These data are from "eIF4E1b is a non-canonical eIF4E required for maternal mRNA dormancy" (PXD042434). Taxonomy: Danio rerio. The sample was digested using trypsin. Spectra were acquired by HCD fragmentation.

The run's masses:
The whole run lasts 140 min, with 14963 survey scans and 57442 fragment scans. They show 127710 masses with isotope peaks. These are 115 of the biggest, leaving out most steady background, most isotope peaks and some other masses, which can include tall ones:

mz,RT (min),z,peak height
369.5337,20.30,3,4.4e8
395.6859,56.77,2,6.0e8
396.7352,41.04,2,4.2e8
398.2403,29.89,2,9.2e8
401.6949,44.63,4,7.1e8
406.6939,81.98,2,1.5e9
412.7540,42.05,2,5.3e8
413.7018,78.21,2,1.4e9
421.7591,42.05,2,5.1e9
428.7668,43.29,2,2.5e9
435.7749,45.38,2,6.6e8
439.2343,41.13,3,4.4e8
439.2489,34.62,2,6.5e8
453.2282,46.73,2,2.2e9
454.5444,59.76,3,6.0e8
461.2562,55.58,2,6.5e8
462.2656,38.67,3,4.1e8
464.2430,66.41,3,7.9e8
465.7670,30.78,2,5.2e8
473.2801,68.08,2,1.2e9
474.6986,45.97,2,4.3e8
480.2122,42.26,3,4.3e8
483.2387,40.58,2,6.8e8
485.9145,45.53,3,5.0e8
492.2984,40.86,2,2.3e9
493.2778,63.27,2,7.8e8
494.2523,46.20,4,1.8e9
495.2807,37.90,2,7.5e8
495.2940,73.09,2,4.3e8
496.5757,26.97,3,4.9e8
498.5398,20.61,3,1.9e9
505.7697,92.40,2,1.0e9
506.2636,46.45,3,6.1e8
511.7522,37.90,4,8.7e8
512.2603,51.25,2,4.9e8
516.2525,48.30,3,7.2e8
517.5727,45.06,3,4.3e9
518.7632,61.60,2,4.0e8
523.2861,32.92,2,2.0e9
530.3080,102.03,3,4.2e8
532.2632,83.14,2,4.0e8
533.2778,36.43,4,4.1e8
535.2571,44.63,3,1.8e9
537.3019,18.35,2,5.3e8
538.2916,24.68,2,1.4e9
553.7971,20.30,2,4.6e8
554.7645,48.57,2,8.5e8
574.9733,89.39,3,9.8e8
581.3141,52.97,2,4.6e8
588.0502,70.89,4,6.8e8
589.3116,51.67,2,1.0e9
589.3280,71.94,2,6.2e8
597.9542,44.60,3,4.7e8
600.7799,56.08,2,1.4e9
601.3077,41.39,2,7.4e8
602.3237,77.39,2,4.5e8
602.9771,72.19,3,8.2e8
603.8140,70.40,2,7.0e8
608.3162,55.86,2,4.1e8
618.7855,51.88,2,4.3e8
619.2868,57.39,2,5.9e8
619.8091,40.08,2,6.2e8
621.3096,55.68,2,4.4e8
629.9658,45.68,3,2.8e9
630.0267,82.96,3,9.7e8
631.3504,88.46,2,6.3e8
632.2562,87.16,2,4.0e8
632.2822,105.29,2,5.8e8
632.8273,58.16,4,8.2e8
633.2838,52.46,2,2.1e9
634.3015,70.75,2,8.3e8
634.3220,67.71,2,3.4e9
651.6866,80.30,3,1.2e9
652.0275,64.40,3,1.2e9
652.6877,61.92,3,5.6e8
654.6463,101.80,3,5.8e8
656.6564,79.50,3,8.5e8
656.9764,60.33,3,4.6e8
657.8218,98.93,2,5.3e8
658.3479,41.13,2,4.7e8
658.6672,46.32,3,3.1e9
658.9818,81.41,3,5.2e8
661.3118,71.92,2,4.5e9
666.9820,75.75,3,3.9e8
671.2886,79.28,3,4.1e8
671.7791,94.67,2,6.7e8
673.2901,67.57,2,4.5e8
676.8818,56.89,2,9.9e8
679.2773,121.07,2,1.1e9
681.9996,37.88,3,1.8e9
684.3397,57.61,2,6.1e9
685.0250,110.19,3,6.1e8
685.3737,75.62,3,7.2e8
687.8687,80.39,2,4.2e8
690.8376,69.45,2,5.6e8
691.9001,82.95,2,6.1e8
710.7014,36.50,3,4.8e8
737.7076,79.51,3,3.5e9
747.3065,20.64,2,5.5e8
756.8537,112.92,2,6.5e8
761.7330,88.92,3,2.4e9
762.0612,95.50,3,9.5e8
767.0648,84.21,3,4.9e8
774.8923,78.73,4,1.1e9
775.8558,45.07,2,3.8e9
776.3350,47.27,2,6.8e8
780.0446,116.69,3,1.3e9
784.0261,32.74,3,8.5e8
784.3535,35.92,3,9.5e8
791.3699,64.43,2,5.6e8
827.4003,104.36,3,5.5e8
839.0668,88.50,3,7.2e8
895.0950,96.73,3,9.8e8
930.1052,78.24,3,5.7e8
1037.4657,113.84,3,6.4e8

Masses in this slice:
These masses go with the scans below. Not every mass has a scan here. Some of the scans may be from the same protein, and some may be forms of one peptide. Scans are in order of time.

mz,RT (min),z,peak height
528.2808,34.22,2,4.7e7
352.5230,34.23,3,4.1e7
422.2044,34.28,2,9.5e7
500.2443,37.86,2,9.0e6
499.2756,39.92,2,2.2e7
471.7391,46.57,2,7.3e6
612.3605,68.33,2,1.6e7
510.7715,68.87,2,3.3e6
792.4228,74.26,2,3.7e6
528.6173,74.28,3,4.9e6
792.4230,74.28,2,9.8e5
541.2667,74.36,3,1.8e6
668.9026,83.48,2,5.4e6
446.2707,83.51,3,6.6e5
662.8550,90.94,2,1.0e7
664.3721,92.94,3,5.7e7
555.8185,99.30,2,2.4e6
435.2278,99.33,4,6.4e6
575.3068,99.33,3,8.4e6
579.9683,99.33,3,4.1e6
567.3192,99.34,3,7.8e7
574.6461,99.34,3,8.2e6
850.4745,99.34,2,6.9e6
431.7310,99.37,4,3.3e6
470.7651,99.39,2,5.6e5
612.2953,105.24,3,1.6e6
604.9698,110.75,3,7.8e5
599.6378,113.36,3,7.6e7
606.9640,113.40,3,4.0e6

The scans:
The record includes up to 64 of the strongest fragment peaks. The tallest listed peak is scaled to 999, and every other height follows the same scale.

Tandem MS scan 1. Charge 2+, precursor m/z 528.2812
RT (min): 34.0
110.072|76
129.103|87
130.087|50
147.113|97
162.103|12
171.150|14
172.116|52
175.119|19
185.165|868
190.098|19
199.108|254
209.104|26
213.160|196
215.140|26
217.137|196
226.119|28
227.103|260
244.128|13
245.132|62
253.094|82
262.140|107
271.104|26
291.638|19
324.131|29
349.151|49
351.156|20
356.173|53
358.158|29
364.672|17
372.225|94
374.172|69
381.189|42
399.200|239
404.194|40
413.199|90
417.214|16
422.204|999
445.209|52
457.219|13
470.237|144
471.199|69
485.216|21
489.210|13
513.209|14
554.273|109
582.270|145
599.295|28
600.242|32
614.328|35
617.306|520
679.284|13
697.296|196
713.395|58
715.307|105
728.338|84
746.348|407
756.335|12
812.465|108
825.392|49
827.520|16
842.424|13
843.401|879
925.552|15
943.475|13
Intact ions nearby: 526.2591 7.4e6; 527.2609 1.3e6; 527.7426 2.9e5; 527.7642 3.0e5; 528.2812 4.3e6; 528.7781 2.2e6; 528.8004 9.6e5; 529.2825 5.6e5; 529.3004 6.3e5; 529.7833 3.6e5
Best candidate: LVPEFAHDK
Confidence: near certain
Competing matches: none found
Protein: Vitellogenin 1 (vtg1, Q1LWN2)
Assignments: immonium H at 110.072, y1-H2O+ at 129.103, y1-NH3+ at 130.087, y1+ at 147.113, a2+ at 185.165, internal PE-CO at 199.108, internal AH at 209.104, b2+ at 213.160, internal PE at 227.103, y2-H2O+ at 244.128, internal HD at 253.094, y2+ at 262.140, internal AHD at 324.131, internal FAH at 356.173, y6-H2O++ at 364.672, internal PEF at 374.172, y3-H2O+ at 381.189, y3+ at 399.200, y7-H2O++ at 413.199, y7++ at 422.204, internal PEFA at 445.209, y4+ at 470.237, internal FAHD at 471.199, internal EFAH at 485.216, internal PEFAH at 582.270, y5-H2O+ at 599.295, y5+ at 617.306, internal PEFAHD at 697.296, y6-H2O+ at 728.338, y6+ at 746.348, y7-H2O+ at 825.392, y7+ at 843.401
Probably mixed in: MIVVNQPQK [z=2] - b2+ at 245.132, y3+ at 372.225, y5+ at 614.328, y6+ at 713.395, y7+ at 812.465, y8+ at 925.552

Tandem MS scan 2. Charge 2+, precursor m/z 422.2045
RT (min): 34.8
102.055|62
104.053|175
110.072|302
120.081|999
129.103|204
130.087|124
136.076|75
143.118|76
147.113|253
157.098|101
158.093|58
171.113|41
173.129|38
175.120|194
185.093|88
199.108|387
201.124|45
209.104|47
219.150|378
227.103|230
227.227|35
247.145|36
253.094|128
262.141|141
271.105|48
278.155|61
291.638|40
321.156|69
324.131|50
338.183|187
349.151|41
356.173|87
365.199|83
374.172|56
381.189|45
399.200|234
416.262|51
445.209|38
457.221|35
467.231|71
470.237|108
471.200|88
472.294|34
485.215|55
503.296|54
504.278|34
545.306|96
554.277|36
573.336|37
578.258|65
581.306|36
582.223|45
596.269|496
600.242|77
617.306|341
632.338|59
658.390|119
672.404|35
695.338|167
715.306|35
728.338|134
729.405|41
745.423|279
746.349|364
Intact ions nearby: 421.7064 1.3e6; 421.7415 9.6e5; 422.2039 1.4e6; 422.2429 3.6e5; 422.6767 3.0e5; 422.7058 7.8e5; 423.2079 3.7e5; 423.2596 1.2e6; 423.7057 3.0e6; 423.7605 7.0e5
Against scan 1, the neutral mass is about 212.15 Da lighter. Shared peaks include that scan's y1+, y2+, y3+, y4+, y5+ and y6+.
Best candidate: PEFAHDK
Confidence: near certain
Competing matches: none found
Protein: Vitellogenin 1 (vtg1, Q1LWN2)
Assignments: immonium E at 102.055, immonium H at 110.072, immonium F at 120.081, y1-H2O+ at 129.103, y1-NH3+ at 130.087, y1+ at 147.113, a2+ at 199.108, internal AH at 209.104, b2+ at 227.103, internal HD at 253.094, y2+ at 262.141, b5++ at 291.638, internal AHD at 324.131, b6++ at 349.151, internal FAH at 356.173, b3+ at 374.172, y3-H2O+ at 381.189, y3+ at 399.200, b4+ at 445.209, y4+ at 470.237, internal FAHD at 471.200, internal EFAH at 485.215, y5+ at 617.306, y6-H2O+ at 728.338, y6+ at 746.349

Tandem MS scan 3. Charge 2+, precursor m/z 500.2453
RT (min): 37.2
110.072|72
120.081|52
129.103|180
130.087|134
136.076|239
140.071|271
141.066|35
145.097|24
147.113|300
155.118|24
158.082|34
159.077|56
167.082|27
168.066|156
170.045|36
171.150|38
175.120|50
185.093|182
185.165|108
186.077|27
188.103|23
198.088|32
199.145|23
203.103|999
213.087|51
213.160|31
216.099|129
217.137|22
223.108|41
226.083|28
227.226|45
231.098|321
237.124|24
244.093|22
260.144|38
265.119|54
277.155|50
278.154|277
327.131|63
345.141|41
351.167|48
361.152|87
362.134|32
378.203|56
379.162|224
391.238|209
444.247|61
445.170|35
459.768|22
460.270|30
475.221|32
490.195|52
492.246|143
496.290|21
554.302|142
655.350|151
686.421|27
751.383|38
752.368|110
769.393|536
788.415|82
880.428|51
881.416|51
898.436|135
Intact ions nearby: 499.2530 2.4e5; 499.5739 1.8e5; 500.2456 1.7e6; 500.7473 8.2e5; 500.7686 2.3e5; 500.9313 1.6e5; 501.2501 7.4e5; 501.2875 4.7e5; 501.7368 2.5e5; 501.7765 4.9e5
Best candidate: TENTYLMK
Confidence: near certain
Competing matches: none found
Protein: Vitellogenin 1 (vtg1, Q1LWN2)
Assignments: y1-H2O+ at 129.103, y1-NH3+ at 130.087, immonium Y at 136.076, y1+ at 147.113, internal NT-CO at 188.103, internal NT-H2O at 198.088, a2+ at 203.103, b2-H2O+ at 213.087, internal NT at 216.099, internal EN-H2O at 226.083, b2+ at 231.098, internal TY-CO at 237.124, internal EN at 244.093, y2-H2O+ at 260.144, internal TY at 265.119, internal YL at 277.155, y2+ at 278.154, b3-H2O+ at 327.131, b3+ at 345.141, internal NTY-H2O at 361.152, internal TYL at 378.203, internal NTY at 379.162, y3+ at 391.238, internal NTYL at 492.246, y4+ at 554.302, y5+ at 655.350, y6-H2O+ at 751.383, y6-NH3+ at 752.368, y6+ at 769.393, y7-H2O+ at 880.428, y7-NH3+ at 881.416, y7+ at 898.436

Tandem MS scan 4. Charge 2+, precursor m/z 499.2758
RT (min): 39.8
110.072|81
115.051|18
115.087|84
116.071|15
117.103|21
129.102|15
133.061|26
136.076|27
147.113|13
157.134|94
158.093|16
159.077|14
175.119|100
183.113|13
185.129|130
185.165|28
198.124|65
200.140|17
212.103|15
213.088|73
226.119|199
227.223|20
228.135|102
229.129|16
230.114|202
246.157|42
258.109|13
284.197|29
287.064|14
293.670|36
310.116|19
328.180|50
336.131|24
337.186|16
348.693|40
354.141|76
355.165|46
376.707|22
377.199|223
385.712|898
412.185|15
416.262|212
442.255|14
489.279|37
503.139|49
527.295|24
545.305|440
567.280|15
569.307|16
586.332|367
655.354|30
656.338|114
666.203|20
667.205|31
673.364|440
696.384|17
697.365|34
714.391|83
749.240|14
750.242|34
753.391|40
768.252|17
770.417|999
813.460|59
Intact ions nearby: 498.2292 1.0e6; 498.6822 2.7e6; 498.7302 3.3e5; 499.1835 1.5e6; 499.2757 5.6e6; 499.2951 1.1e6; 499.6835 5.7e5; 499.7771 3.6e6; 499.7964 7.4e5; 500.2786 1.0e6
Best candidate: GGLPQEGLAR
Confidence: near certain
Competing matches: none found
Protein: Vitellogenin 1 (vtg1, Q1LWN2)
Assignments: b2+ at 115.051, internal LA-CO at 157.134, y1-NH3+ at 158.093, y1+ at 175.119, internal LA at 185.129, internal PQ-CO at 198.124, a3+ at 200.140, internal PQ at 226.119, b3+ at 228.135, y2-NH3+ at 229.129, internal QE-CO at 230.114, y2+ at 246.157, internal QE at 258.109, y6-H2O++ at 328.180, y6++ at 337.186, y7-H2O++ at 376.707, y7-NH3++ at 377.199, y7++ at 385.712, internal PQEG at 412.185, y4+ at 416.262, y8++ at 442.255, y5-H2O+ at 527.295, y5+ at 545.305, y6-H2O+ at 655.354, y6-NH3+ at 656.338, y6+ at 673.364, y7-NH3+ at 753.391, y7+ at 770.417

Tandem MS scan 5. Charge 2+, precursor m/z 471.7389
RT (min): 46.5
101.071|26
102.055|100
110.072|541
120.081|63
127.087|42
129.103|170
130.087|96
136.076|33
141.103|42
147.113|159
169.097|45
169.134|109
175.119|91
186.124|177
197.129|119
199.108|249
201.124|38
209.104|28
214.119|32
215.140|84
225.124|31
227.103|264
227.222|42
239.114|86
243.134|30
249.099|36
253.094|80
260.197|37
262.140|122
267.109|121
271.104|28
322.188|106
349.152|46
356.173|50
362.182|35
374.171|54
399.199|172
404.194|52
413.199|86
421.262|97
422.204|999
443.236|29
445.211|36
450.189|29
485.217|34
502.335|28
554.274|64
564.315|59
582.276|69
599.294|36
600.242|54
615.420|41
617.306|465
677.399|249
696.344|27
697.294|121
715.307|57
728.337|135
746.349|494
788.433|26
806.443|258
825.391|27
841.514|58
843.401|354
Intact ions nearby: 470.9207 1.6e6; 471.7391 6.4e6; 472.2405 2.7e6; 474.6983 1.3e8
Relative to scan 2, the neutral mass is about 99.07 Da heavier. The peaks in common include scan 2's y1+, y2+, y3+, y5+ and y6+.
Best candidate: VPEFAHDK
Confidence: near certain
Competing matches: none found
Protein: Vitellogenin 1 (vtg1, Q1LWN2)
Assignments: immonium E at 102.055, immonium H at 110.072, immonium F at 120.081, y1-H2O+ at 129.103, y1-NH3+ at 130.087, y1+ at 147.113, a2+ at 169.134, b2+ at 197.129, internal PE-CO at 199.108, internal AH at 209.104, internal PE at 227.103, internal HD at 253.094, y2+ at 262.140, internal FAH at 356.173, internal PEF at 374.171, y3+ at 399.199, y7-H2O++ at 413.199, y7++ at 422.204, internal PEFA at 445.211, internal EFAH at 485.217, y5-H2O+ at 599.294, y5+ at 617.306, internal PEFAHD at 697.294, y6-H2O+ at 728.337, y6+ at 746.349, y7-H2O+ at 825.391, y7+ at 843.401

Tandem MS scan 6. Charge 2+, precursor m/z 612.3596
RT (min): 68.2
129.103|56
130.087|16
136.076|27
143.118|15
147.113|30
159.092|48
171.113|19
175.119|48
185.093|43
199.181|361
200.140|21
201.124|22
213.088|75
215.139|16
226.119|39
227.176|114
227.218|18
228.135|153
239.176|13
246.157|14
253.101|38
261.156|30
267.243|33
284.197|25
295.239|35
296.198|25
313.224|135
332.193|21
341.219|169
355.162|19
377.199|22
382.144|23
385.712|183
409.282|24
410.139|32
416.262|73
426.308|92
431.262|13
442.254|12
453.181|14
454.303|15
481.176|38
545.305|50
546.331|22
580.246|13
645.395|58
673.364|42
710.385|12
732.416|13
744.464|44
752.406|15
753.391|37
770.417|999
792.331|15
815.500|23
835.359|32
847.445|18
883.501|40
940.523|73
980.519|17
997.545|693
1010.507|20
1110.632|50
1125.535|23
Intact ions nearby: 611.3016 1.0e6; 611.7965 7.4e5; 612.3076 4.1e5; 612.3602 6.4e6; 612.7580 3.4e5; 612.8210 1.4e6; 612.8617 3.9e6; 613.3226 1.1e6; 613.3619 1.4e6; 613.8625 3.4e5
Relative to scan 4, this peptide measures about 226.17 Da heavier. The peaks in common include scan 4's y1+, y2+, y4+, y5+, y6+, y7+, y7++ and y8++. Shifted by that mass: scan 4's b2+ to 341.219 (b4+ here), b3+ to 454.303 (b5+ here).
Best candidate: LLGGLPQEGLAR
Confidence: near certain
Competing matches: none found
Protein: Vitellogenin 1 (vtg1, Q1LWN2)
Assignments: internal LG-CO at 143.118, internal LG at 171.113, y1+ at 175.119, a2+ at 199.181, internal PQ at 226.119, b2+ at 227.176, internal LGG at 228.135, y2+ at 246.157, b3+ at 284.197, a4+ at 313.224, b4+ at 341.219, internal PQE at 355.162, y7-NH3++ at 377.199, y7++ at 385.712, y4+ at 416.262, a5+ at 426.308, y8++ at 442.254, b5+ at 454.303, y5+ at 545.305, y6+ at 673.364, y7-H2O+ at 752.406, y7-NH3+ at 753.391, y7+ at 770.417, y8+ at 883.501, y9+ at 940.523, y10-NH3+ at 980.519, y10+ at 997.545, y11+ at 1110.632

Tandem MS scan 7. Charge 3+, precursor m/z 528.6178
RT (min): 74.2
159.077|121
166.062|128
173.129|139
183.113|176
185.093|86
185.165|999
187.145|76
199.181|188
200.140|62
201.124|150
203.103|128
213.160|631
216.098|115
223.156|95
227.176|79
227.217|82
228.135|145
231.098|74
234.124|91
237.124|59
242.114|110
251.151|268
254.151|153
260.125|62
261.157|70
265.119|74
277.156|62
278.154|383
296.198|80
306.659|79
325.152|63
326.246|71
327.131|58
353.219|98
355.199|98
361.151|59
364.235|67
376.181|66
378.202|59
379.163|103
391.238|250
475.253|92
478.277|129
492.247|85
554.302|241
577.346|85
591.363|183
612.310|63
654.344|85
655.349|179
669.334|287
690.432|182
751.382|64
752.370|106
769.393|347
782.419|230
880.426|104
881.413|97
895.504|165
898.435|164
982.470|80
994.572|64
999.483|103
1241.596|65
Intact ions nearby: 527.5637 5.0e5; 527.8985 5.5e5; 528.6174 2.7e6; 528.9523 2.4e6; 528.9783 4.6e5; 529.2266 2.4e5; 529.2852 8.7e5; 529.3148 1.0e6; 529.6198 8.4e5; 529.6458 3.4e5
Relative to scan 3, this peptide measures about 584.36 Da heavier. Shared peaks include scan 3's y2+, y3+, y4+, y5+, y6+ and y7+.
Best candidate: VLISATTENTYLMK
Confidence: near certain
Competing matches: none found
Protein: Vitellogenin 1 (vtg1, Q1LWN2)
Assignments: internal SA at 159.077, internal IS-CO at 173.129, internal IS-H2O at 183.113, internal TT-H2O at 185.093, a2+ at 185.165, internal LI-CO at 199.181, internal IS at 201.124, internal TT at 203.103, b2+ at 213.160, internal NT at 216.098, internal LI at 227.176, internal TE at 231.098, internal TY-CO at 237.124, internal SAT-H2O at 242.114, internal SAT at 260.125, internal TY at 265.119, internal YL at 277.156, y2+ at 278.154, b3+ at 326.246, internal NTY-H2O at 361.151, internal TYL at 378.202, internal NTY at 379.163, y3+ at 391.238, internal NTYL at 492.247, y4+ at 554.302, y5+ at 655.349, y6-H2O+ at 751.382, y6-NH3+ at 752.370, y6+ at 769.393, y7-H2O+ at 880.426, y7-NH3+ at 881.413, y7+ at 898.435, y8+ at 999.483
Probably mixed in: IHINLVIIGHVDGGK [z=3] - b2+ at 251.151, y3+ at 261.157, b3+ at 364.235, y4+ at 376.181, y5+ at 475.253, b4+ at 478.277, b5+ at 591.363, y6+ at 612.310, y7+ at 669.334, b6+ at 690.432, y8+ at 782.419, y9+ at 895.504, y10+ at 994.572

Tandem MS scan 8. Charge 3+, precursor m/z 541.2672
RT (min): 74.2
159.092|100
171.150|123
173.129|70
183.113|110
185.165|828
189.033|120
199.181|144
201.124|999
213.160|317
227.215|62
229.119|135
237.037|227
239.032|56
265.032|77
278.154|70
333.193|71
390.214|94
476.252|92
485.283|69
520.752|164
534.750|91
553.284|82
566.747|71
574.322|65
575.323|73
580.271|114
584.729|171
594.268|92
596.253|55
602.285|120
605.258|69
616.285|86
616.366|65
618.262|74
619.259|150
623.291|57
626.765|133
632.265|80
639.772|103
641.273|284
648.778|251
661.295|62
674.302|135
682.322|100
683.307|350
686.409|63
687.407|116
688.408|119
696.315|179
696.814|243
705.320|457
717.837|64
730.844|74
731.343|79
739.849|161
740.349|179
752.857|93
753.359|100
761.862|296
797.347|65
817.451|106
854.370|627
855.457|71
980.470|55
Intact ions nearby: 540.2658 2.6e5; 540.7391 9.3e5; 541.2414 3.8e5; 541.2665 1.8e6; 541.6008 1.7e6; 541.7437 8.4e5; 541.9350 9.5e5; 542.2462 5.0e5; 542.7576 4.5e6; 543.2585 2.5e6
Best candidate: VLISATTENTYLMK, carrying a calcium ion in place of two protons (+37.947 Da) at an undetermined site
Confidence: toss-up
Competing matches: none found
Protein: Vitellogenin 1 (vtg1, Q1LWN2), if the peptide is right
Assignments: a2+ at 185.165, b2+ at 213.160, y2+ at 278.154, y10-H2O++ at 596.253, y10++ at 605.258, y11-H2O++ at 639.772, y11++ at 648.778, b7+ at 686.409, y12-H2O++ at 696.315, y12-H2O++ 13C at 696.814, y12++ at 705.320, y13-H2O++ at 752.857, y13-H2O++ 13C at 753.359, y13++ at 761.862

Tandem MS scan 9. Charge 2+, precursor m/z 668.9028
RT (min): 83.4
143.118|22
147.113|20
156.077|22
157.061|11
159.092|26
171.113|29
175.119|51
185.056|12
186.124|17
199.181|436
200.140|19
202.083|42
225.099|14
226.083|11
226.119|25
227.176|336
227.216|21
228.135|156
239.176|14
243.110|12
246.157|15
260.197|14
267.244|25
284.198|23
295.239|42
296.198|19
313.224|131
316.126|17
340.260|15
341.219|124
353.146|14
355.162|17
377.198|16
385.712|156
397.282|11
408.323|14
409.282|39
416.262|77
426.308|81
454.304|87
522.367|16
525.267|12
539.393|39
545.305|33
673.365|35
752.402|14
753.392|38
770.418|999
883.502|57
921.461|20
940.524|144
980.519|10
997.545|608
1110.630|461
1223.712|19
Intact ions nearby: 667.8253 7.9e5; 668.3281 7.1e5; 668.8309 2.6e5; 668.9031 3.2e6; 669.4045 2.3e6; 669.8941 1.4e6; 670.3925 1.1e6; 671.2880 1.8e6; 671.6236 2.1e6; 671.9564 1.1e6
Compared with scan 6, the neutral mass is about 113.09 Da heavier. Recurring here: scan 6's y5+, y6+, y7+, y7++, y8+, y9+, y10+ and y11+. Shifted by that mass: that scan's b3+ to 397.282 (b4+ here), b4+ to 454.304 (b5+ here).
Best candidate: LLLGGLPQEGLAR
Confidence: near certain
Competing matches: none found
Protein: Vitellogenin 1 (vtg1, Q1LWN2)
Assignments: internal LG-CO at 143.118, internal LG at 171.113, y1+ at 175.119, a2+ at 199.181, internal PQ at 226.119, b2+ at 227.176, internal LGG at 228.135, y2+ at 246.157, internal LLG at 284.198, b3+ at 340.260, internal LLGG at 341.219, internal PQE at 355.162, y7-NH3++ at 377.198, y7++ at 385.712, b4+ at 397.282, y4+ at 416.262, a5+ at 426.308, b5+ at 454.304, internal PQEGL at 525.267, y5+ at 545.305, y6+ at 673.365, y7-H2O+ at 752.402, y7-NH3+ at 753.392, y7+ at 770.418, y8+ at 883.502, y9+ at 940.524, y10-NH3+ at 980.519, y10+ at 997.545, y11+ at 1110.630, y12+ at 1223.712

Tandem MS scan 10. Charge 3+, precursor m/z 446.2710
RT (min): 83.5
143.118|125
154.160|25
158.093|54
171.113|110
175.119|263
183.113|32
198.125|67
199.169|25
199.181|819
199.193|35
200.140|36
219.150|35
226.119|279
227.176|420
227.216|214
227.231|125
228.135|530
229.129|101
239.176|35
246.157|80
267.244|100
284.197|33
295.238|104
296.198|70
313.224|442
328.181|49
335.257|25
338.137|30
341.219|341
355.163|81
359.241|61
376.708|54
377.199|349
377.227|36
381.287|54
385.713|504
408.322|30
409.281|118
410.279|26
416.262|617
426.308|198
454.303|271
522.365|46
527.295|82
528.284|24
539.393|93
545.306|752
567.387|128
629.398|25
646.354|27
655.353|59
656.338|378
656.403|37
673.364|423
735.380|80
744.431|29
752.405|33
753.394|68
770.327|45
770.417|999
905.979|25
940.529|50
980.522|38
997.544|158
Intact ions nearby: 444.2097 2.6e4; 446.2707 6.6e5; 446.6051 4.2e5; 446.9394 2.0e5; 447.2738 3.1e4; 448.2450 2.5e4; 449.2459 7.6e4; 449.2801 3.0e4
The same neutral mass as scan 9, in a different charge state and at about the same time. Shared peaks include that scan's y2+, y4+, y5+, y6+, y7+, y7++, y9+ and y10+.
Best candidate: LLLGGLPQEGLAR
Confidence: near certain
Competing matches: none found
Protein: Vitellogenin 1 (vtg1, Q1LWN2)
Assignments: internal LG-CO at 143.118, y1-NH3+ at 158.093, internal LG at 171.113, y1+ at 175.119, internal PQ-CO at 198.125, a2+ at 199.181, internal PQ at 226.119, b2+ at 227.176, internal LGG at 228.135, y2-NH3+ at 229.129, y2+ at 246.157, internal LLG at 284.197, y6-H2O++ at 328.181, internal LLGG at 341.219, internal PQE at 355.163, y3+ at 359.241, y7-H2O++ at 376.708, y7-NH3++ at 377.199, y7++ at 385.713, y4+ at 416.262, a5+ at 426.308, b5+ at 454.303, y5-H2O+ at 527.295, y5-NH3+ at 528.284, a6+ at 539.393, y5+ at 545.306, b6+ at 567.387, y6-H2O+ at 655.353, y6-NH3+ at 656.338, y6+ at 673.364, y7-H2O+ at 752.405, y7-NH3+ at 753.394, y7+ at 770.417, y9+ at 940.529, y10-NH3+ at 980.522, y10+ at 997.544

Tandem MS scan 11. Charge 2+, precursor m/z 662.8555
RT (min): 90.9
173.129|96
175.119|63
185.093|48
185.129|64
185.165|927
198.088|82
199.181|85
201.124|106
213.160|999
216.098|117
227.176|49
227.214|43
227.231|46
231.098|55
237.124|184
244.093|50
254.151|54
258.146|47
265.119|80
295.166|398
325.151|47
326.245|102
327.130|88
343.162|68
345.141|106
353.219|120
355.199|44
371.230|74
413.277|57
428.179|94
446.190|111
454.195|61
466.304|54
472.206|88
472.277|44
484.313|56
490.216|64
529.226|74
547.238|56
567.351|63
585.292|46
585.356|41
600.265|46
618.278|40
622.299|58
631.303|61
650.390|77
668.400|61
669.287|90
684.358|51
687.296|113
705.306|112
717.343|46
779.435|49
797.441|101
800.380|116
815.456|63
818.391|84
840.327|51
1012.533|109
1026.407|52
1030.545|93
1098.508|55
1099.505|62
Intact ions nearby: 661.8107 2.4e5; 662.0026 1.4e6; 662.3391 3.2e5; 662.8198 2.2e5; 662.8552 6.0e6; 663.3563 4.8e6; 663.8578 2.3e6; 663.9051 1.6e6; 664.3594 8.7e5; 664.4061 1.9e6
Compared with scan 7, this peptide measures about 259.14 Da lighter. Shared peaks include scan 7's b2+ and b3+. Moved by the same mass: scan 7's y4+ to 295.166 (y2+ here).
Best candidate: VLISATTENTYL
Confidence: near certain
Competing matches: none found
Protein: Vitellogenin 1 (vtg1, Q1LWN2)
Assignments: internal IS-CO at 173.129, a2+ at 185.165, internal NT-H2O at 198.088, internal LI-CO at 199.181, internal IS at 201.124, b2+ at 213.160, internal NT at 216.098, internal LI at 227.176, internal TE at 231.098, internal TY-CO at 237.124, internal EN at 244.093, internal TY at 265.119, y2+ at 295.166, b3+ at 326.245, internal TEN-H2O at 327.130, internal TEN at 345.141, b4+ at 413.277, internal TTEN at 446.190, b5-H2O+ at 466.304, b5+ at 484.313, b6-H2O+ at 567.351, b6+ at 585.356, b7-H2O+ at 668.400, b8-H2O+ at 797.441, b8+ at 815.456, b10-H2O+ at 1012.533, b10+ at 1030.545

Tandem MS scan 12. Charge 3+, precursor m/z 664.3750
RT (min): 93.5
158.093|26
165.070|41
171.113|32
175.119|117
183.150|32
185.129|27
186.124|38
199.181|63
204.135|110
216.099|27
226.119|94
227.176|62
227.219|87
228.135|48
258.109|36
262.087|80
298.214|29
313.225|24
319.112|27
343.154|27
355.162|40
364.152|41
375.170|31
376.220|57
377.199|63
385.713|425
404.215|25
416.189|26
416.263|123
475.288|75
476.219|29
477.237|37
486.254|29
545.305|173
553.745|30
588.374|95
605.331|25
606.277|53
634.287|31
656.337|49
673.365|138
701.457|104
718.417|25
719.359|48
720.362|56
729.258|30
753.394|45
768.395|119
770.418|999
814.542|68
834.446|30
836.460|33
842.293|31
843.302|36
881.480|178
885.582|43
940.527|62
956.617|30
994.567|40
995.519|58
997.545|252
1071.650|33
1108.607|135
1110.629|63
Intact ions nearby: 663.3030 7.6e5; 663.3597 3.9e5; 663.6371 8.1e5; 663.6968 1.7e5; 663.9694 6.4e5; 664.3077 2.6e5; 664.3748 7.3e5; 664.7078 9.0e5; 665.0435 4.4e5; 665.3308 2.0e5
Relative to scan 10, this peptide measures about 654.31 Da heavier. The peaks in common include that scan's y1+, y4+, y5+, y6+, y7+, y7++, y9+ and y10+. Moved by the same mass: scan 10's b2+ to 881.480 (b7+ here), b5+ to 1108.607 (b10+ here).
Best candidate: YKYEALLLGGLPQEGLAR
Confidence: near certain
Competing matches: none found
Protein: Vitellogenin 1 (vtg1, Q1LWN2)
Assignments: y1-NH3+ at 158.093, internal LG at 171.113, y1+ at 175.119, internal AL at 185.129, internal LL-CO at 199.181, internal PQ at 226.119, internal LL at 227.176, internal LGG at 228.135, internal QE at 258.109, internal ALL at 298.214, internal PQE at 355.162, internal YEA at 364.152, y7-NH3++ at 377.199, y7++ at 385.713, y4+ at 416.263, internal YEAL at 477.237, y5+ at 545.305, y6-NH3+ at 656.337, y6+ at 673.365, y7-NH3+ at 753.394, b6+ at 768.395, y7+ at 770.418, b7+ at 881.480, y9+ at 940.527, b8+ at 994.567, y10+ at 997.545, b10+ at 1108.607, y11+ at 1110.629

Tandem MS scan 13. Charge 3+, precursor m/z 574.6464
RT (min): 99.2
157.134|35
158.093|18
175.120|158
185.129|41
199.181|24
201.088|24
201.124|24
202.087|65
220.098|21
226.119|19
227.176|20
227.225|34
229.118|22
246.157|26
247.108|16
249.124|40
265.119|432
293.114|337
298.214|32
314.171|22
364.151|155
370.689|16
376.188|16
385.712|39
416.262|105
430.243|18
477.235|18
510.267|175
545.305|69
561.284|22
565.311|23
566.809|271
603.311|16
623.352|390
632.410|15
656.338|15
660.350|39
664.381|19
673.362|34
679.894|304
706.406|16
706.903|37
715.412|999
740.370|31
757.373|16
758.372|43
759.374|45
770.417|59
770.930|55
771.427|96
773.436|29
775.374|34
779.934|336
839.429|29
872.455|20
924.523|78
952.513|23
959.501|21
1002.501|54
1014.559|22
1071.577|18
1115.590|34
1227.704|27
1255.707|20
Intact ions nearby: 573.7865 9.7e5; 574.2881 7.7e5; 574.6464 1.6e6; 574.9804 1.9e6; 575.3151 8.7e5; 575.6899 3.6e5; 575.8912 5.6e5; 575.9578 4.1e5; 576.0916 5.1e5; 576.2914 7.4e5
Best candidate: none found

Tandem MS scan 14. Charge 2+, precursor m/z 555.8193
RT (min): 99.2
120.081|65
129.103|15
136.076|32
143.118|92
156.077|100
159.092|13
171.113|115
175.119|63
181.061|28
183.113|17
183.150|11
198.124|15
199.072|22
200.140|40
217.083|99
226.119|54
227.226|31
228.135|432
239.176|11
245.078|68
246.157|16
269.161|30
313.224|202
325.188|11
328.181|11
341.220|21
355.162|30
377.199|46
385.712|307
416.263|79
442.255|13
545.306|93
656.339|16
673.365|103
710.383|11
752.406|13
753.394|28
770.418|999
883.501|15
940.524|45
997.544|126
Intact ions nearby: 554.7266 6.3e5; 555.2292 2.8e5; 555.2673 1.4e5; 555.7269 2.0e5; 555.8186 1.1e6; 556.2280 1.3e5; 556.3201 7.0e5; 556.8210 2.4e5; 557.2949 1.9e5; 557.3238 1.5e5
Relative to scan 6, this peptide measures about 113.08 Da lighter. The peaks in common include scan 6's y5+, y6+, y7+, y7++, y8+, y8++, y9+ and y10+. Moved by the same mass: scan 6's b3+ to 171.113 (b2+ here), b4+ to 228.135 (b3+ here), b5+ to 341.220 (b4+ here).
Best candidate: LGGLPQEGLAR
Confidence: near certain
Competing matches: none found
Protein: Vitellogenin 1 (vtg1, Q1LWN2)
Assignments: a2+ at 143.118, b2+ at 171.113, y1+ at 175.119, internal PQ-CO at 198.124, a3+ at 200.140, internal PQ at 226.119, b3+ at 228.135, y2+ at 246.157, a4+ at 313.224, internal GGLP at 325.188, y6-H2O++ at 328.181, b4+ at 341.220, internal PQE at 355.162, y7-NH3++ at 377.199, y7++ at 385.712, y4+ at 416.263, y8++ at 442.255, y5+ at 545.306, y6-NH3+ at 656.339, y6+ at 673.365, y7-NH3+ at 753.394, y7+ at 770.418, y8+ at 883.501, y9+ at 940.524, y10+ at 997.544

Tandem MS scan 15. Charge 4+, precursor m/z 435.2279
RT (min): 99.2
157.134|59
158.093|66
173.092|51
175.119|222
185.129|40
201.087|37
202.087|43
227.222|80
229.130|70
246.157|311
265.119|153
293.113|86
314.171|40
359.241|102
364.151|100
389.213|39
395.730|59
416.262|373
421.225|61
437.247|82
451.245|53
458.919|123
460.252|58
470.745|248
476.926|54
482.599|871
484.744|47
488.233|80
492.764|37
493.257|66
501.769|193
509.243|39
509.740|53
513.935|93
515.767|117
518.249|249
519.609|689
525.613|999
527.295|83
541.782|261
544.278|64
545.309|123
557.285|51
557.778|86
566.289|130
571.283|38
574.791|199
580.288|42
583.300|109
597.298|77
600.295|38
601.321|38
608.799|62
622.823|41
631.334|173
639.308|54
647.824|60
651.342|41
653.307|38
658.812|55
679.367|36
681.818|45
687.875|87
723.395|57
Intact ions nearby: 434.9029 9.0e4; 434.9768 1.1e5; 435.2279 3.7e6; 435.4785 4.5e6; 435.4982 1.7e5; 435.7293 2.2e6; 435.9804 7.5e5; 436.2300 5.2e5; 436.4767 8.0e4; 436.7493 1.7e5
Against scan 10, this peptide measures about 401.09 Da heavier. Shared peaks include scan 10's y1+, y2+, y3+ and y4+.
Best candidate: YEALLLGGLPQEGLAR with a calcium ion in place of two protons (+37.947 Da); the site is not settled
Confidence: very likely
Competing matches: none found
Protein: Vitellogenin 1 (vtg1, Q1LWN2)
Assignments: y1-NH3+ at 158.093, y1+ at 175.119, y2-NH3+ at 229.130, y2+ at 246.157, a2+ at 265.119, b2+ at 293.113, internal EAL at 314.171, y3+ at 359.241, b3+ at 364.151, y4+ at 416.262, y10-H2O++ at 509.243, y10-NH3++ at 509.740, y10++ at 518.249, y11++ at 574.791, y12-NH3++ at 622.823, y12++ at 631.334, y13-NH3++ at 679.367, y13++ at 687.875, y14++ at 723.395

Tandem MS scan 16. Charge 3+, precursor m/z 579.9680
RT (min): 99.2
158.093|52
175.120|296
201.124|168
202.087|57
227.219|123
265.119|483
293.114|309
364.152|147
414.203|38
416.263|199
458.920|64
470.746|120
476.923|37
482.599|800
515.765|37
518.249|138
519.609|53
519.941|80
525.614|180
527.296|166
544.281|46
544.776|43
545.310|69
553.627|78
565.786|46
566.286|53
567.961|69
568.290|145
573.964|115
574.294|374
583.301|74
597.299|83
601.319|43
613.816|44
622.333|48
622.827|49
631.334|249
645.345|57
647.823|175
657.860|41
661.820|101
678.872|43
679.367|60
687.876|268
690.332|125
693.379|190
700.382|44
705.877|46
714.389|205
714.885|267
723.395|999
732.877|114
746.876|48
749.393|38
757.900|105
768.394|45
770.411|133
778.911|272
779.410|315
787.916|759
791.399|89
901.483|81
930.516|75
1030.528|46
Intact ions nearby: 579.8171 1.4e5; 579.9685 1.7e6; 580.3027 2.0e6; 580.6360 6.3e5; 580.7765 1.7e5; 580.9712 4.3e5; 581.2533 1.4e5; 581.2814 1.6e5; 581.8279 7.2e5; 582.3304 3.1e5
Same neutral mass and time as scan 15, whose b2+, b3+, y4+, y10++, y12++, y13++ and y14++ recur. So this is probably the same peptide, although on its own this scan gives no match.
Best candidate: not identified

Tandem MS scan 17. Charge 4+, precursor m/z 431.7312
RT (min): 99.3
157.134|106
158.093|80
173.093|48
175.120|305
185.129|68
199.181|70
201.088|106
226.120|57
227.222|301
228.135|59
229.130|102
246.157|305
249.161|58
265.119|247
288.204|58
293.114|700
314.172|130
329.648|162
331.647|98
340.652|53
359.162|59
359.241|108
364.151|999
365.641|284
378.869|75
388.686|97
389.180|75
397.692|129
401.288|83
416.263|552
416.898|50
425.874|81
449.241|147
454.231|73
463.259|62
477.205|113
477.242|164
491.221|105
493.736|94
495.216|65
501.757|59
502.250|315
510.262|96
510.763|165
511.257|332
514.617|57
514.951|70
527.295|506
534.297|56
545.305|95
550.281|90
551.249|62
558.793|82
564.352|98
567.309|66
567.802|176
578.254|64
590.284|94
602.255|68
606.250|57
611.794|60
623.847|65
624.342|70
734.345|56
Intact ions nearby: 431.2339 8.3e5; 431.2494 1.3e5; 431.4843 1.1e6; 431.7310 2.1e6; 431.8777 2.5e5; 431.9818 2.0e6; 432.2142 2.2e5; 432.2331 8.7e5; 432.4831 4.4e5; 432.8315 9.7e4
Against scan 15, this peptide measures about 13.99 Da lighter. Recurring here: scan 15's b2+, b3+, y1+, y2+, y3+ and y4+. Moved by the same mass, divided by the ion's charge: scan 15's y10++ to 511.257, y11++ to 567.802, y12++ to 624.342.
Best candidate: YEALLLGGLPQEGLAR plus an aluminium ion in place of three protons (+23.958 Da), site not determined
Confidence: very likely
Competing matches: none found
Protein: Vitellogenin 1 (vtg1, Q1LWN2)
Assignments: internal AL-CO at 157.134, y1-NH3+ at 158.093, internal EA-CO at 173.093, y1+ at 175.120, internal AL at 185.129, internal EA at 201.088, internal PQ at 226.120, internal LGG at 228.135, y2-NH3+ at 229.130, y2+ at 246.157, a2+ at 265.119, b2+ at 293.114, internal EAL at 314.172, y6-NH3++ at 340.652, y3+ at 359.241, b3+ at 364.151, y7-H2O++ at 388.686, y7-NH3++ at 389.180, y7++ at 397.692, y4+ at 416.263, y8++ at 454.231, y10-H2O++ at 502.250, y10++ at 511.257, y5-H2O+ at 551.249, y11-H2O++ at 558.793, y11++ at 567.802, y12++ at 624.342

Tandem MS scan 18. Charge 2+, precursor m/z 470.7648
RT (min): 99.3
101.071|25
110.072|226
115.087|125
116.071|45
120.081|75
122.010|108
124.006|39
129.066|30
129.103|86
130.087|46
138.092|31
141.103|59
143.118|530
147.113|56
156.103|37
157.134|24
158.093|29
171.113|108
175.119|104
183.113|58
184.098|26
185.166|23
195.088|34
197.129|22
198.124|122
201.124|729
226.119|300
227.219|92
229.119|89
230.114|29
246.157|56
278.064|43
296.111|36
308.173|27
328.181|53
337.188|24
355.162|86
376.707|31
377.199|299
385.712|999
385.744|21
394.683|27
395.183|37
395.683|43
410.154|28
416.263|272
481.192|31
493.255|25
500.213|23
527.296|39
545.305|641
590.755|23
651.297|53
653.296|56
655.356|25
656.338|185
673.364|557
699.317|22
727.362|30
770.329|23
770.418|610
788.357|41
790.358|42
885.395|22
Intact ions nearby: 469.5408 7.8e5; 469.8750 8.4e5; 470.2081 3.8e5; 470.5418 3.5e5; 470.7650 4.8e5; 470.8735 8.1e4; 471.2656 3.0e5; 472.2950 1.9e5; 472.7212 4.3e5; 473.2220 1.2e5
Compared with scan 4, the neutral mass is about 57.02 Da lighter. Recurring here: that scan's y1+, y2+, y4+, y5+, y6+, y6++, y7+ and y7++. Moved by the same mass: scan 4's b3+ to 171.113 (b2+ here).
Best candidate: GLPQEGLAR
Confidence: near certain
Competing matches: none found
Protein: Vitellogenin 1 (vtg1, Q1LWN2)
Assignments: immonium Q at 101.071, a2+ at 143.118, y1-NH3+ at 158.093, b2+ at 171.113, y1+ at 175.119, internal PQ-CO at 198.124, internal PQ at 226.119, y2+ at 246.157, y6-H2O++ at 328.181, y6++ at 337.188, internal PQE at 355.162, y7-H2O++ at 376.707, y7-NH3++ at 377.199, y7++ at 385.712, y4+ at 416.263, y5-H2O+ at 527.296, y5+ at 545.305, y6-H2O+ at 655.356, y6-NH3+ at 656.338, y6+ at 673.364, y7+ at 770.418

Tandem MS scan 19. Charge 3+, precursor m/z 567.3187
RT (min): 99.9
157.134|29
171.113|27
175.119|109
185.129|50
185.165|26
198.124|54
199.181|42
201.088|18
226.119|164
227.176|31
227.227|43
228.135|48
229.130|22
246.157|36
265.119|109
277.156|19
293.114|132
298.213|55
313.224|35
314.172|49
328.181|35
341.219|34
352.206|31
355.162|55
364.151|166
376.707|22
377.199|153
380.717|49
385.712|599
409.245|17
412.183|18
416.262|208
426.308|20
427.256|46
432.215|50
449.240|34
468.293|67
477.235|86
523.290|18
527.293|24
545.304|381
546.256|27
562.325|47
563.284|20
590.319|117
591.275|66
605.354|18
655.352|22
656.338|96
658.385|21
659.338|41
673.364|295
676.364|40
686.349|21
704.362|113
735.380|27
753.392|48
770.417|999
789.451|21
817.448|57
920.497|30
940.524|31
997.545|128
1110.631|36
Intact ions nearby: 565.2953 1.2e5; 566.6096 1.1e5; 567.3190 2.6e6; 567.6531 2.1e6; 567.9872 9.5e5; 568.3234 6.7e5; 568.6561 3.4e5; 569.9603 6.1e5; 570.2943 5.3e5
Relative to scan 17, the neutral mass is about 23.96 Da lighter. Recurring here: scan 17's b2+, b3+, y1+, y2+ and y4+. Shifted by that mass, divided by the ion's charge: scan 17's y7++ to 385.712.
Best candidate: YEALLLGGLPQEGLAR
Confidence: near certain
Competing matches: none found
Protein: Vitellogenin 1 (vtg1, Q1LWN2)
Assignments: internal AL-CO at 157.134, internal LG at 171.113, y1+ at 175.119, internal AL at 185.129, internal PQ-CO at 198.124, internal LL-CO at 199.181, internal EA at 201.088, internal PQ at 226.119, internal LL at 227.176, internal LGG at 228.135, y2-NH3+ at 229.130, y2+ at 246.157, a2+ at 265.119, b2+ at 293.114, internal ALL at 298.213, internal EAL at 314.172, y6-H2O++ at 328.181, internal LLGG at 341.219, internal PQE at 355.162, b3+ at 364.151, y7-H2O++ at 376.707, y7-NH3++ at 377.199, y7++ at 385.712, internal PQEG at 412.183, y4+ at 416.262, internal EALL at 427.256, a4+ at 449.240, b4+ at 477.235, y5-H2O+ at 527.293, y5+ at 545.304, a5+ at 562.325, b5+ at 590.319, y6-H2O+ at 655.352, y6-NH3+ at 656.338, y6+ at 673.364, y7-NH3+ at 753.392, y7+ at 770.417, a8+ at 789.451, b8+ at 817.448, y9+ at 940.524, y10+ at 997.545, y11+ at 1110.631

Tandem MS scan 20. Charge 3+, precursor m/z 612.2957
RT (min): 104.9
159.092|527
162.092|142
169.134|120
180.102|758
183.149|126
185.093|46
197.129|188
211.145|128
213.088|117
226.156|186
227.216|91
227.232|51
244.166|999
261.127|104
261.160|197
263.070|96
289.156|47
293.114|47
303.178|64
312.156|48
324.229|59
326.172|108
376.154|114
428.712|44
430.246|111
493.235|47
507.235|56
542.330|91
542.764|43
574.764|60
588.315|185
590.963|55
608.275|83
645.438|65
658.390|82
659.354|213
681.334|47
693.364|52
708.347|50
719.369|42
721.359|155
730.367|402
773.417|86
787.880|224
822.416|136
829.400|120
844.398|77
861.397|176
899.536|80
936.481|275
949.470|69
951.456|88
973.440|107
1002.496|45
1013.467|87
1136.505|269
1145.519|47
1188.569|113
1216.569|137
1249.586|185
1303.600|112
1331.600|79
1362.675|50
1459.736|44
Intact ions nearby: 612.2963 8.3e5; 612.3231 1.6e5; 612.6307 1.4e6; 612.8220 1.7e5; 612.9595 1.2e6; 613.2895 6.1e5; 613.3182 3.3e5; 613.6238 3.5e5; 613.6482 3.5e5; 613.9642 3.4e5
Best candidate: LM[Oxidation]DPLLYEYAGTWPK with a sodium ion in place of a proton (+21.982 Da) (unlocalised)
Confidence: very likely
Competing matches: none found
Protein: Vitellogenin 1 (vtg1, Q1LWN2)
Assignments: immonium W at 159.092, internal PL-CO at 183.149, internal DP-CO at 185.093, b2-CH4SO+ at 197.129, internal PL at 211.145, internal DP at 213.088, y2-H2O+ at 226.156, y2+ at 244.166, b2+ at 261.127, internal M[Oxidation]D at 263.070, b3-CH4SO+ at 312.156, internal PLL at 324.229, internal DPL at 326.172, b3+ at 376.154, y3+ at 430.246, y5+ at 588.315, precursor-CH4SO+++ at 590.963, y6+ at 659.354, y12-H2O++ at 721.359, y12++ at 730.367, y13++ at 787.880, y7+ at 822.416, y14-CH4SO++ at 829.400, y14++ at 861.397, b8-CH4SO+ at 949.470, y8+ at 973.440, b8+ at 1013.467, y9+ at 1136.505, y10+ at 1249.586, y11+ at 1362.675, y12+ at 1459.736

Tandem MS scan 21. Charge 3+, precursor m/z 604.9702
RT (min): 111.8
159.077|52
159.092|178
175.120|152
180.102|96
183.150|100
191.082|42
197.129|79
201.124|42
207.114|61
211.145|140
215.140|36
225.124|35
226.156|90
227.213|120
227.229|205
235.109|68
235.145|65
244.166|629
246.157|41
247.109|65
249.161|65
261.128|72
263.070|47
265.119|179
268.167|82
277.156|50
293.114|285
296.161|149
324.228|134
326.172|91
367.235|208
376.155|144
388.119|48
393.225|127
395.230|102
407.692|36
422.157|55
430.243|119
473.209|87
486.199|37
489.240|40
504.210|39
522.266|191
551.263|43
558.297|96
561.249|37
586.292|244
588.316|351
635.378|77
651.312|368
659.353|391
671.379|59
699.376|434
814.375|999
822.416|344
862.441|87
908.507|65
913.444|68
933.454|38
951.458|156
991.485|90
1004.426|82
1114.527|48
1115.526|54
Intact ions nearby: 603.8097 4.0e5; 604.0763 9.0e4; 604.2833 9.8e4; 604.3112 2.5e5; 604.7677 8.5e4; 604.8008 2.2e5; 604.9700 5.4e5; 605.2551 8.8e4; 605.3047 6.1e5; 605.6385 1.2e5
Against scan 20, the neutral mass is about 21.98 Da lighter. Shared peaks include that scan's b2+, b3+, y2+, y3+, y5+, y6+ and y7+. Shifted by that mass: that scan's b8+ to 991.485, y8+ to 951.458, y9+ to 1114.527.
Best candidate: LM[Oxidation]DPLLYEYAGTWPK
Confidence: near certain
Competing matches: none found
Protein: Vitellogenin 1 (vtg1, Q1LWN2)
Assignments: immonium W at 159.092, b2-CH4SO+ at 197.129, y3-NH3++ at 207.114, y2-H2O+ at 226.156, y2+ at 244.166, b2+ at 261.128, internal PLL at 324.228, internal DPL at 326.172, b3+ at 376.155, y3+ at 430.243, b4+ at 473.209, a5+ at 558.297, b5+ at 586.292, y5+ at 588.316, b6-CH4SO+ at 635.378, y6+ at 659.353, a6+ at 671.379, b6+ at 699.376, y7+ at 822.416, b7+ at 862.441, y8-H2O+ at 933.454, y8+ at 951.458, b8+ at 991.485, y9+ at 1114.527, y9+ 13C at 1115.526

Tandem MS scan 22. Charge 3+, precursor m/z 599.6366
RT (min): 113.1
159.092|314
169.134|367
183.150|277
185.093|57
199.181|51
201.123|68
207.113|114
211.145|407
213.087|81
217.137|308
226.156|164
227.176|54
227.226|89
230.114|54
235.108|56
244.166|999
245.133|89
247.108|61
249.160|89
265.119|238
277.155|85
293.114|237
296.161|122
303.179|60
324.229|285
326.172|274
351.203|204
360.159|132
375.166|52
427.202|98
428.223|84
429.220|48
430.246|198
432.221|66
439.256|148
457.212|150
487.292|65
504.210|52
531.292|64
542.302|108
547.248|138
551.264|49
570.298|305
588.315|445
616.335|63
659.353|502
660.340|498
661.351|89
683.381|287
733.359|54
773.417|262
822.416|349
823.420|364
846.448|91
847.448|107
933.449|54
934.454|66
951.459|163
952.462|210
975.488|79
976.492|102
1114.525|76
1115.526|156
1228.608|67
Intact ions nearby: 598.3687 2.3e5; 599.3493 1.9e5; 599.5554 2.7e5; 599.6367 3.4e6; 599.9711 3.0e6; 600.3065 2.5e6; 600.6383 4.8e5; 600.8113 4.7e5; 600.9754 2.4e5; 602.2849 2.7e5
Relative to scan 21, this peptide measures about 16.00 Da lighter. Shared peaks include scan 21's y2+, y3+, y5+, y6+, y7+, y8+ and y9+. Shifted by that mass: that scan's b2+ to 245.133, b3+ to 360.159, b4+ to 457.212, b5+ to 570.298, b6+ to 683.381.
Best candidate: LMDPLLYEYAGTWPK
Confidence: near certain
Competing matches: none found
Protein: Vitellogenin 1 (vtg1, Q1LWN2)
Assignments: immonium W at 159.092, internal PL-CO at 183.150, internal DP-CO at 185.093, internal LL-CO at 199.181, y3-NH3++ at 207.113, internal PL at 211.145, internal DP at 213.087, a2+ at 217.137, y2-H2O+ at 226.156, internal LL at 227.176, internal AGT at 230.114, internal YA at 235.108, y2+ at 244.166, b2+ at 245.133, internal LY-CO at 249.160, internal YE-CO at 265.119, internal LY at 277.155, internal YE at 293.114, internal PLL at 324.229, internal DPL at 326.172, b3+ at 360.159, a4+ at 429.220, y3+ at 430.246, internal DPLL at 439.256, b4+ at 457.212, internal PLLY at 487.292, y4+ at 531.292, a5+ at 542.302, b5+ at 570.298, y5+ at 588.315, internal PLLYE at 616.335, y6+ at 659.353, b6+ at 683.381, y7+ at 822.416, y7+ 13C at 823.420, b7+ at 846.448, y8-H2O+ at 933.449, y8+ at 951.459, b8+ at 975.488, y9+ at 1114.525

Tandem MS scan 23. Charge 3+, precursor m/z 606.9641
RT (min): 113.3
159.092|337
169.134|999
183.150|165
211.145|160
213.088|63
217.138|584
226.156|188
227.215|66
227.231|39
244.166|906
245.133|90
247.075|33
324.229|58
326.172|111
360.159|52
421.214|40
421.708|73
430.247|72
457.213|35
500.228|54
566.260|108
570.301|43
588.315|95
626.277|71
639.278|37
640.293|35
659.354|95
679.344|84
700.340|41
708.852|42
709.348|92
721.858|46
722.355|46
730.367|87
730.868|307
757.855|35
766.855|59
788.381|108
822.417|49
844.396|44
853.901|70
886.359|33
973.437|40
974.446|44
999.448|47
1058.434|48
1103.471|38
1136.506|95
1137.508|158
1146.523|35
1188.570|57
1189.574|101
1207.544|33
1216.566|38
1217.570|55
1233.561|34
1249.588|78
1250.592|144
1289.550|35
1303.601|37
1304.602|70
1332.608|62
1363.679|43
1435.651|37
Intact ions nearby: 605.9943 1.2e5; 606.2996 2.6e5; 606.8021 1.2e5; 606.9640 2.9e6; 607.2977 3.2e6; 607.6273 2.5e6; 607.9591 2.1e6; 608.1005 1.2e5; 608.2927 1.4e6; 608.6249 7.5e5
Compared with scan 20, this peptide measures about 15.99 Da lighter. Shared peaks include scan 20's y3+, y5+, y6+, y7+, y8+, y9+, y10+ and y12++. Shifted by that mass: that scan's b2+ to 245.133, b3+ to 360.159.
Best candidate: LMDPLLYEYAGTWPK and a sodium ion in place of a proton (+21.982 Da), position not fixed by the fragments
Confidence: very likely
Competing matches: none found
Protein: Vitellogenin 1 (vtg1, Q1LWN2)
Assignments: immonium W at 159.092, a2+ at 217.138, y2-H2O+ at 226.156, y2+ at 244.166, b2+ at 245.133, internal PLL at 324.229, internal DPL at 326.172, b3+ at 360.159, y3+ at 430.247, b4+ at 457.213, b5+ at 570.301, y5+ at 588.315, y6+ at 659.354, y12-NH3++ at 721.858, y12-NH3++ 13C at 722.355, y12++ at 730.367, y7+ at 822.417, y14-H2O++ at 844.396, y8+ at 973.437, y8+ 13C at 974.446, y9+ at 1136.506, y10+ at 1249.588

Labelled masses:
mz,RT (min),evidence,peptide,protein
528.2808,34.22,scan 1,LVPEFAHDK,vtg1
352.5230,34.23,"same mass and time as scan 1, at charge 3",LVPEFAHDK,vtg1
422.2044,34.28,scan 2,PEFAHDK,vtg1
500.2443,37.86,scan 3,TENTYLMK,vtg1
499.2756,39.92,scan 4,GGLPQEGLAR,vtg1
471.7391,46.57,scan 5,VPEFAHDK,vtg1
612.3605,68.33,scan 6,LLGGLPQEGLAR,vtg1
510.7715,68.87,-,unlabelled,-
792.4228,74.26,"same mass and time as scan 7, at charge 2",VLISATTENTYLMK,vtg1
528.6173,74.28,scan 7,VLISATTENTYLMK,vtg1
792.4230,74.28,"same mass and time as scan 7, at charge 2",VLISATTENTYLMK,vtg1
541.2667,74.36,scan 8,VLISATTENTYLMK with a calcium ion in place of two protons (+37.947 Da); the site is not settled (only a guess),"vtg1, if the peptide is right"
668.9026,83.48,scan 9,LLLGGLPQEGLAR,vtg1
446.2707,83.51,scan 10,LLLGGLPQEGLAR,vtg1
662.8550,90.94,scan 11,VLISATTENTYL,vtg1
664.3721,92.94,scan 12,YKYEALLLGGLPQEGLAR,vtg1
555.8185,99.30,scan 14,LGGLPQEGLAR,vtg1
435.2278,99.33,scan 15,YEALLLGGLPQEGLAR with a calcium ion in place of two protons (+37.947 Da); the site is not settled,vtg1
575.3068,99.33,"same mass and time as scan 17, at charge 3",YEALLLGGLPQEGLAR with an aluminium ion in place of three protons (+23.958 Da); the site is not settled,vtg1
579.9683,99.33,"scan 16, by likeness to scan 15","YEALLLGGLPQEGLAR, carrying a calcium ion in place of two protons (+37.947 Da) at an undetermined site",vtg1
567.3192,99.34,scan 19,YEALLLGGLPQEGLAR,vtg1
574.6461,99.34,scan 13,unlabelled,-
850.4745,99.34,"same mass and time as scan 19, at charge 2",YEALLLGGLPQEGLAR,vtg1
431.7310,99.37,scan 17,"YEALLLGGLPQEGLAR plus an aluminium ion in place of three protons (+23.958 Da), site not determined",vtg1
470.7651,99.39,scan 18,GLPQEGLAR,vtg1
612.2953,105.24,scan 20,"LM[Oxidation]DPLLYEYAGTWPK plus a sodium ion in place of a proton (+21.982 Da), site not determined",vtg1
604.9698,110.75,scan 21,LM[Oxidation]DPLLYEYAGTWPK,vtg1
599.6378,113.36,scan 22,LMDPLLYEYAGTWPK,vtg1
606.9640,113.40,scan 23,LMDPLLYEYAGTWPK + a sodium ion in place of a proton (+21.982 Da) (site open),vtg1

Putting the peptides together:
- Scans 1, 2, 3, 4, 5, 6, 7, 9, 10, 11, 12, 14, 15, 17, 18, 19, 20, 21, 22 and 23: 14 peptides of Vitellogenin 1 (vtg1, Q1LWN2). These scans cover residues 20-28, 32-49 and 58-86 of its 1362 residues. Scan 8 may belong here too.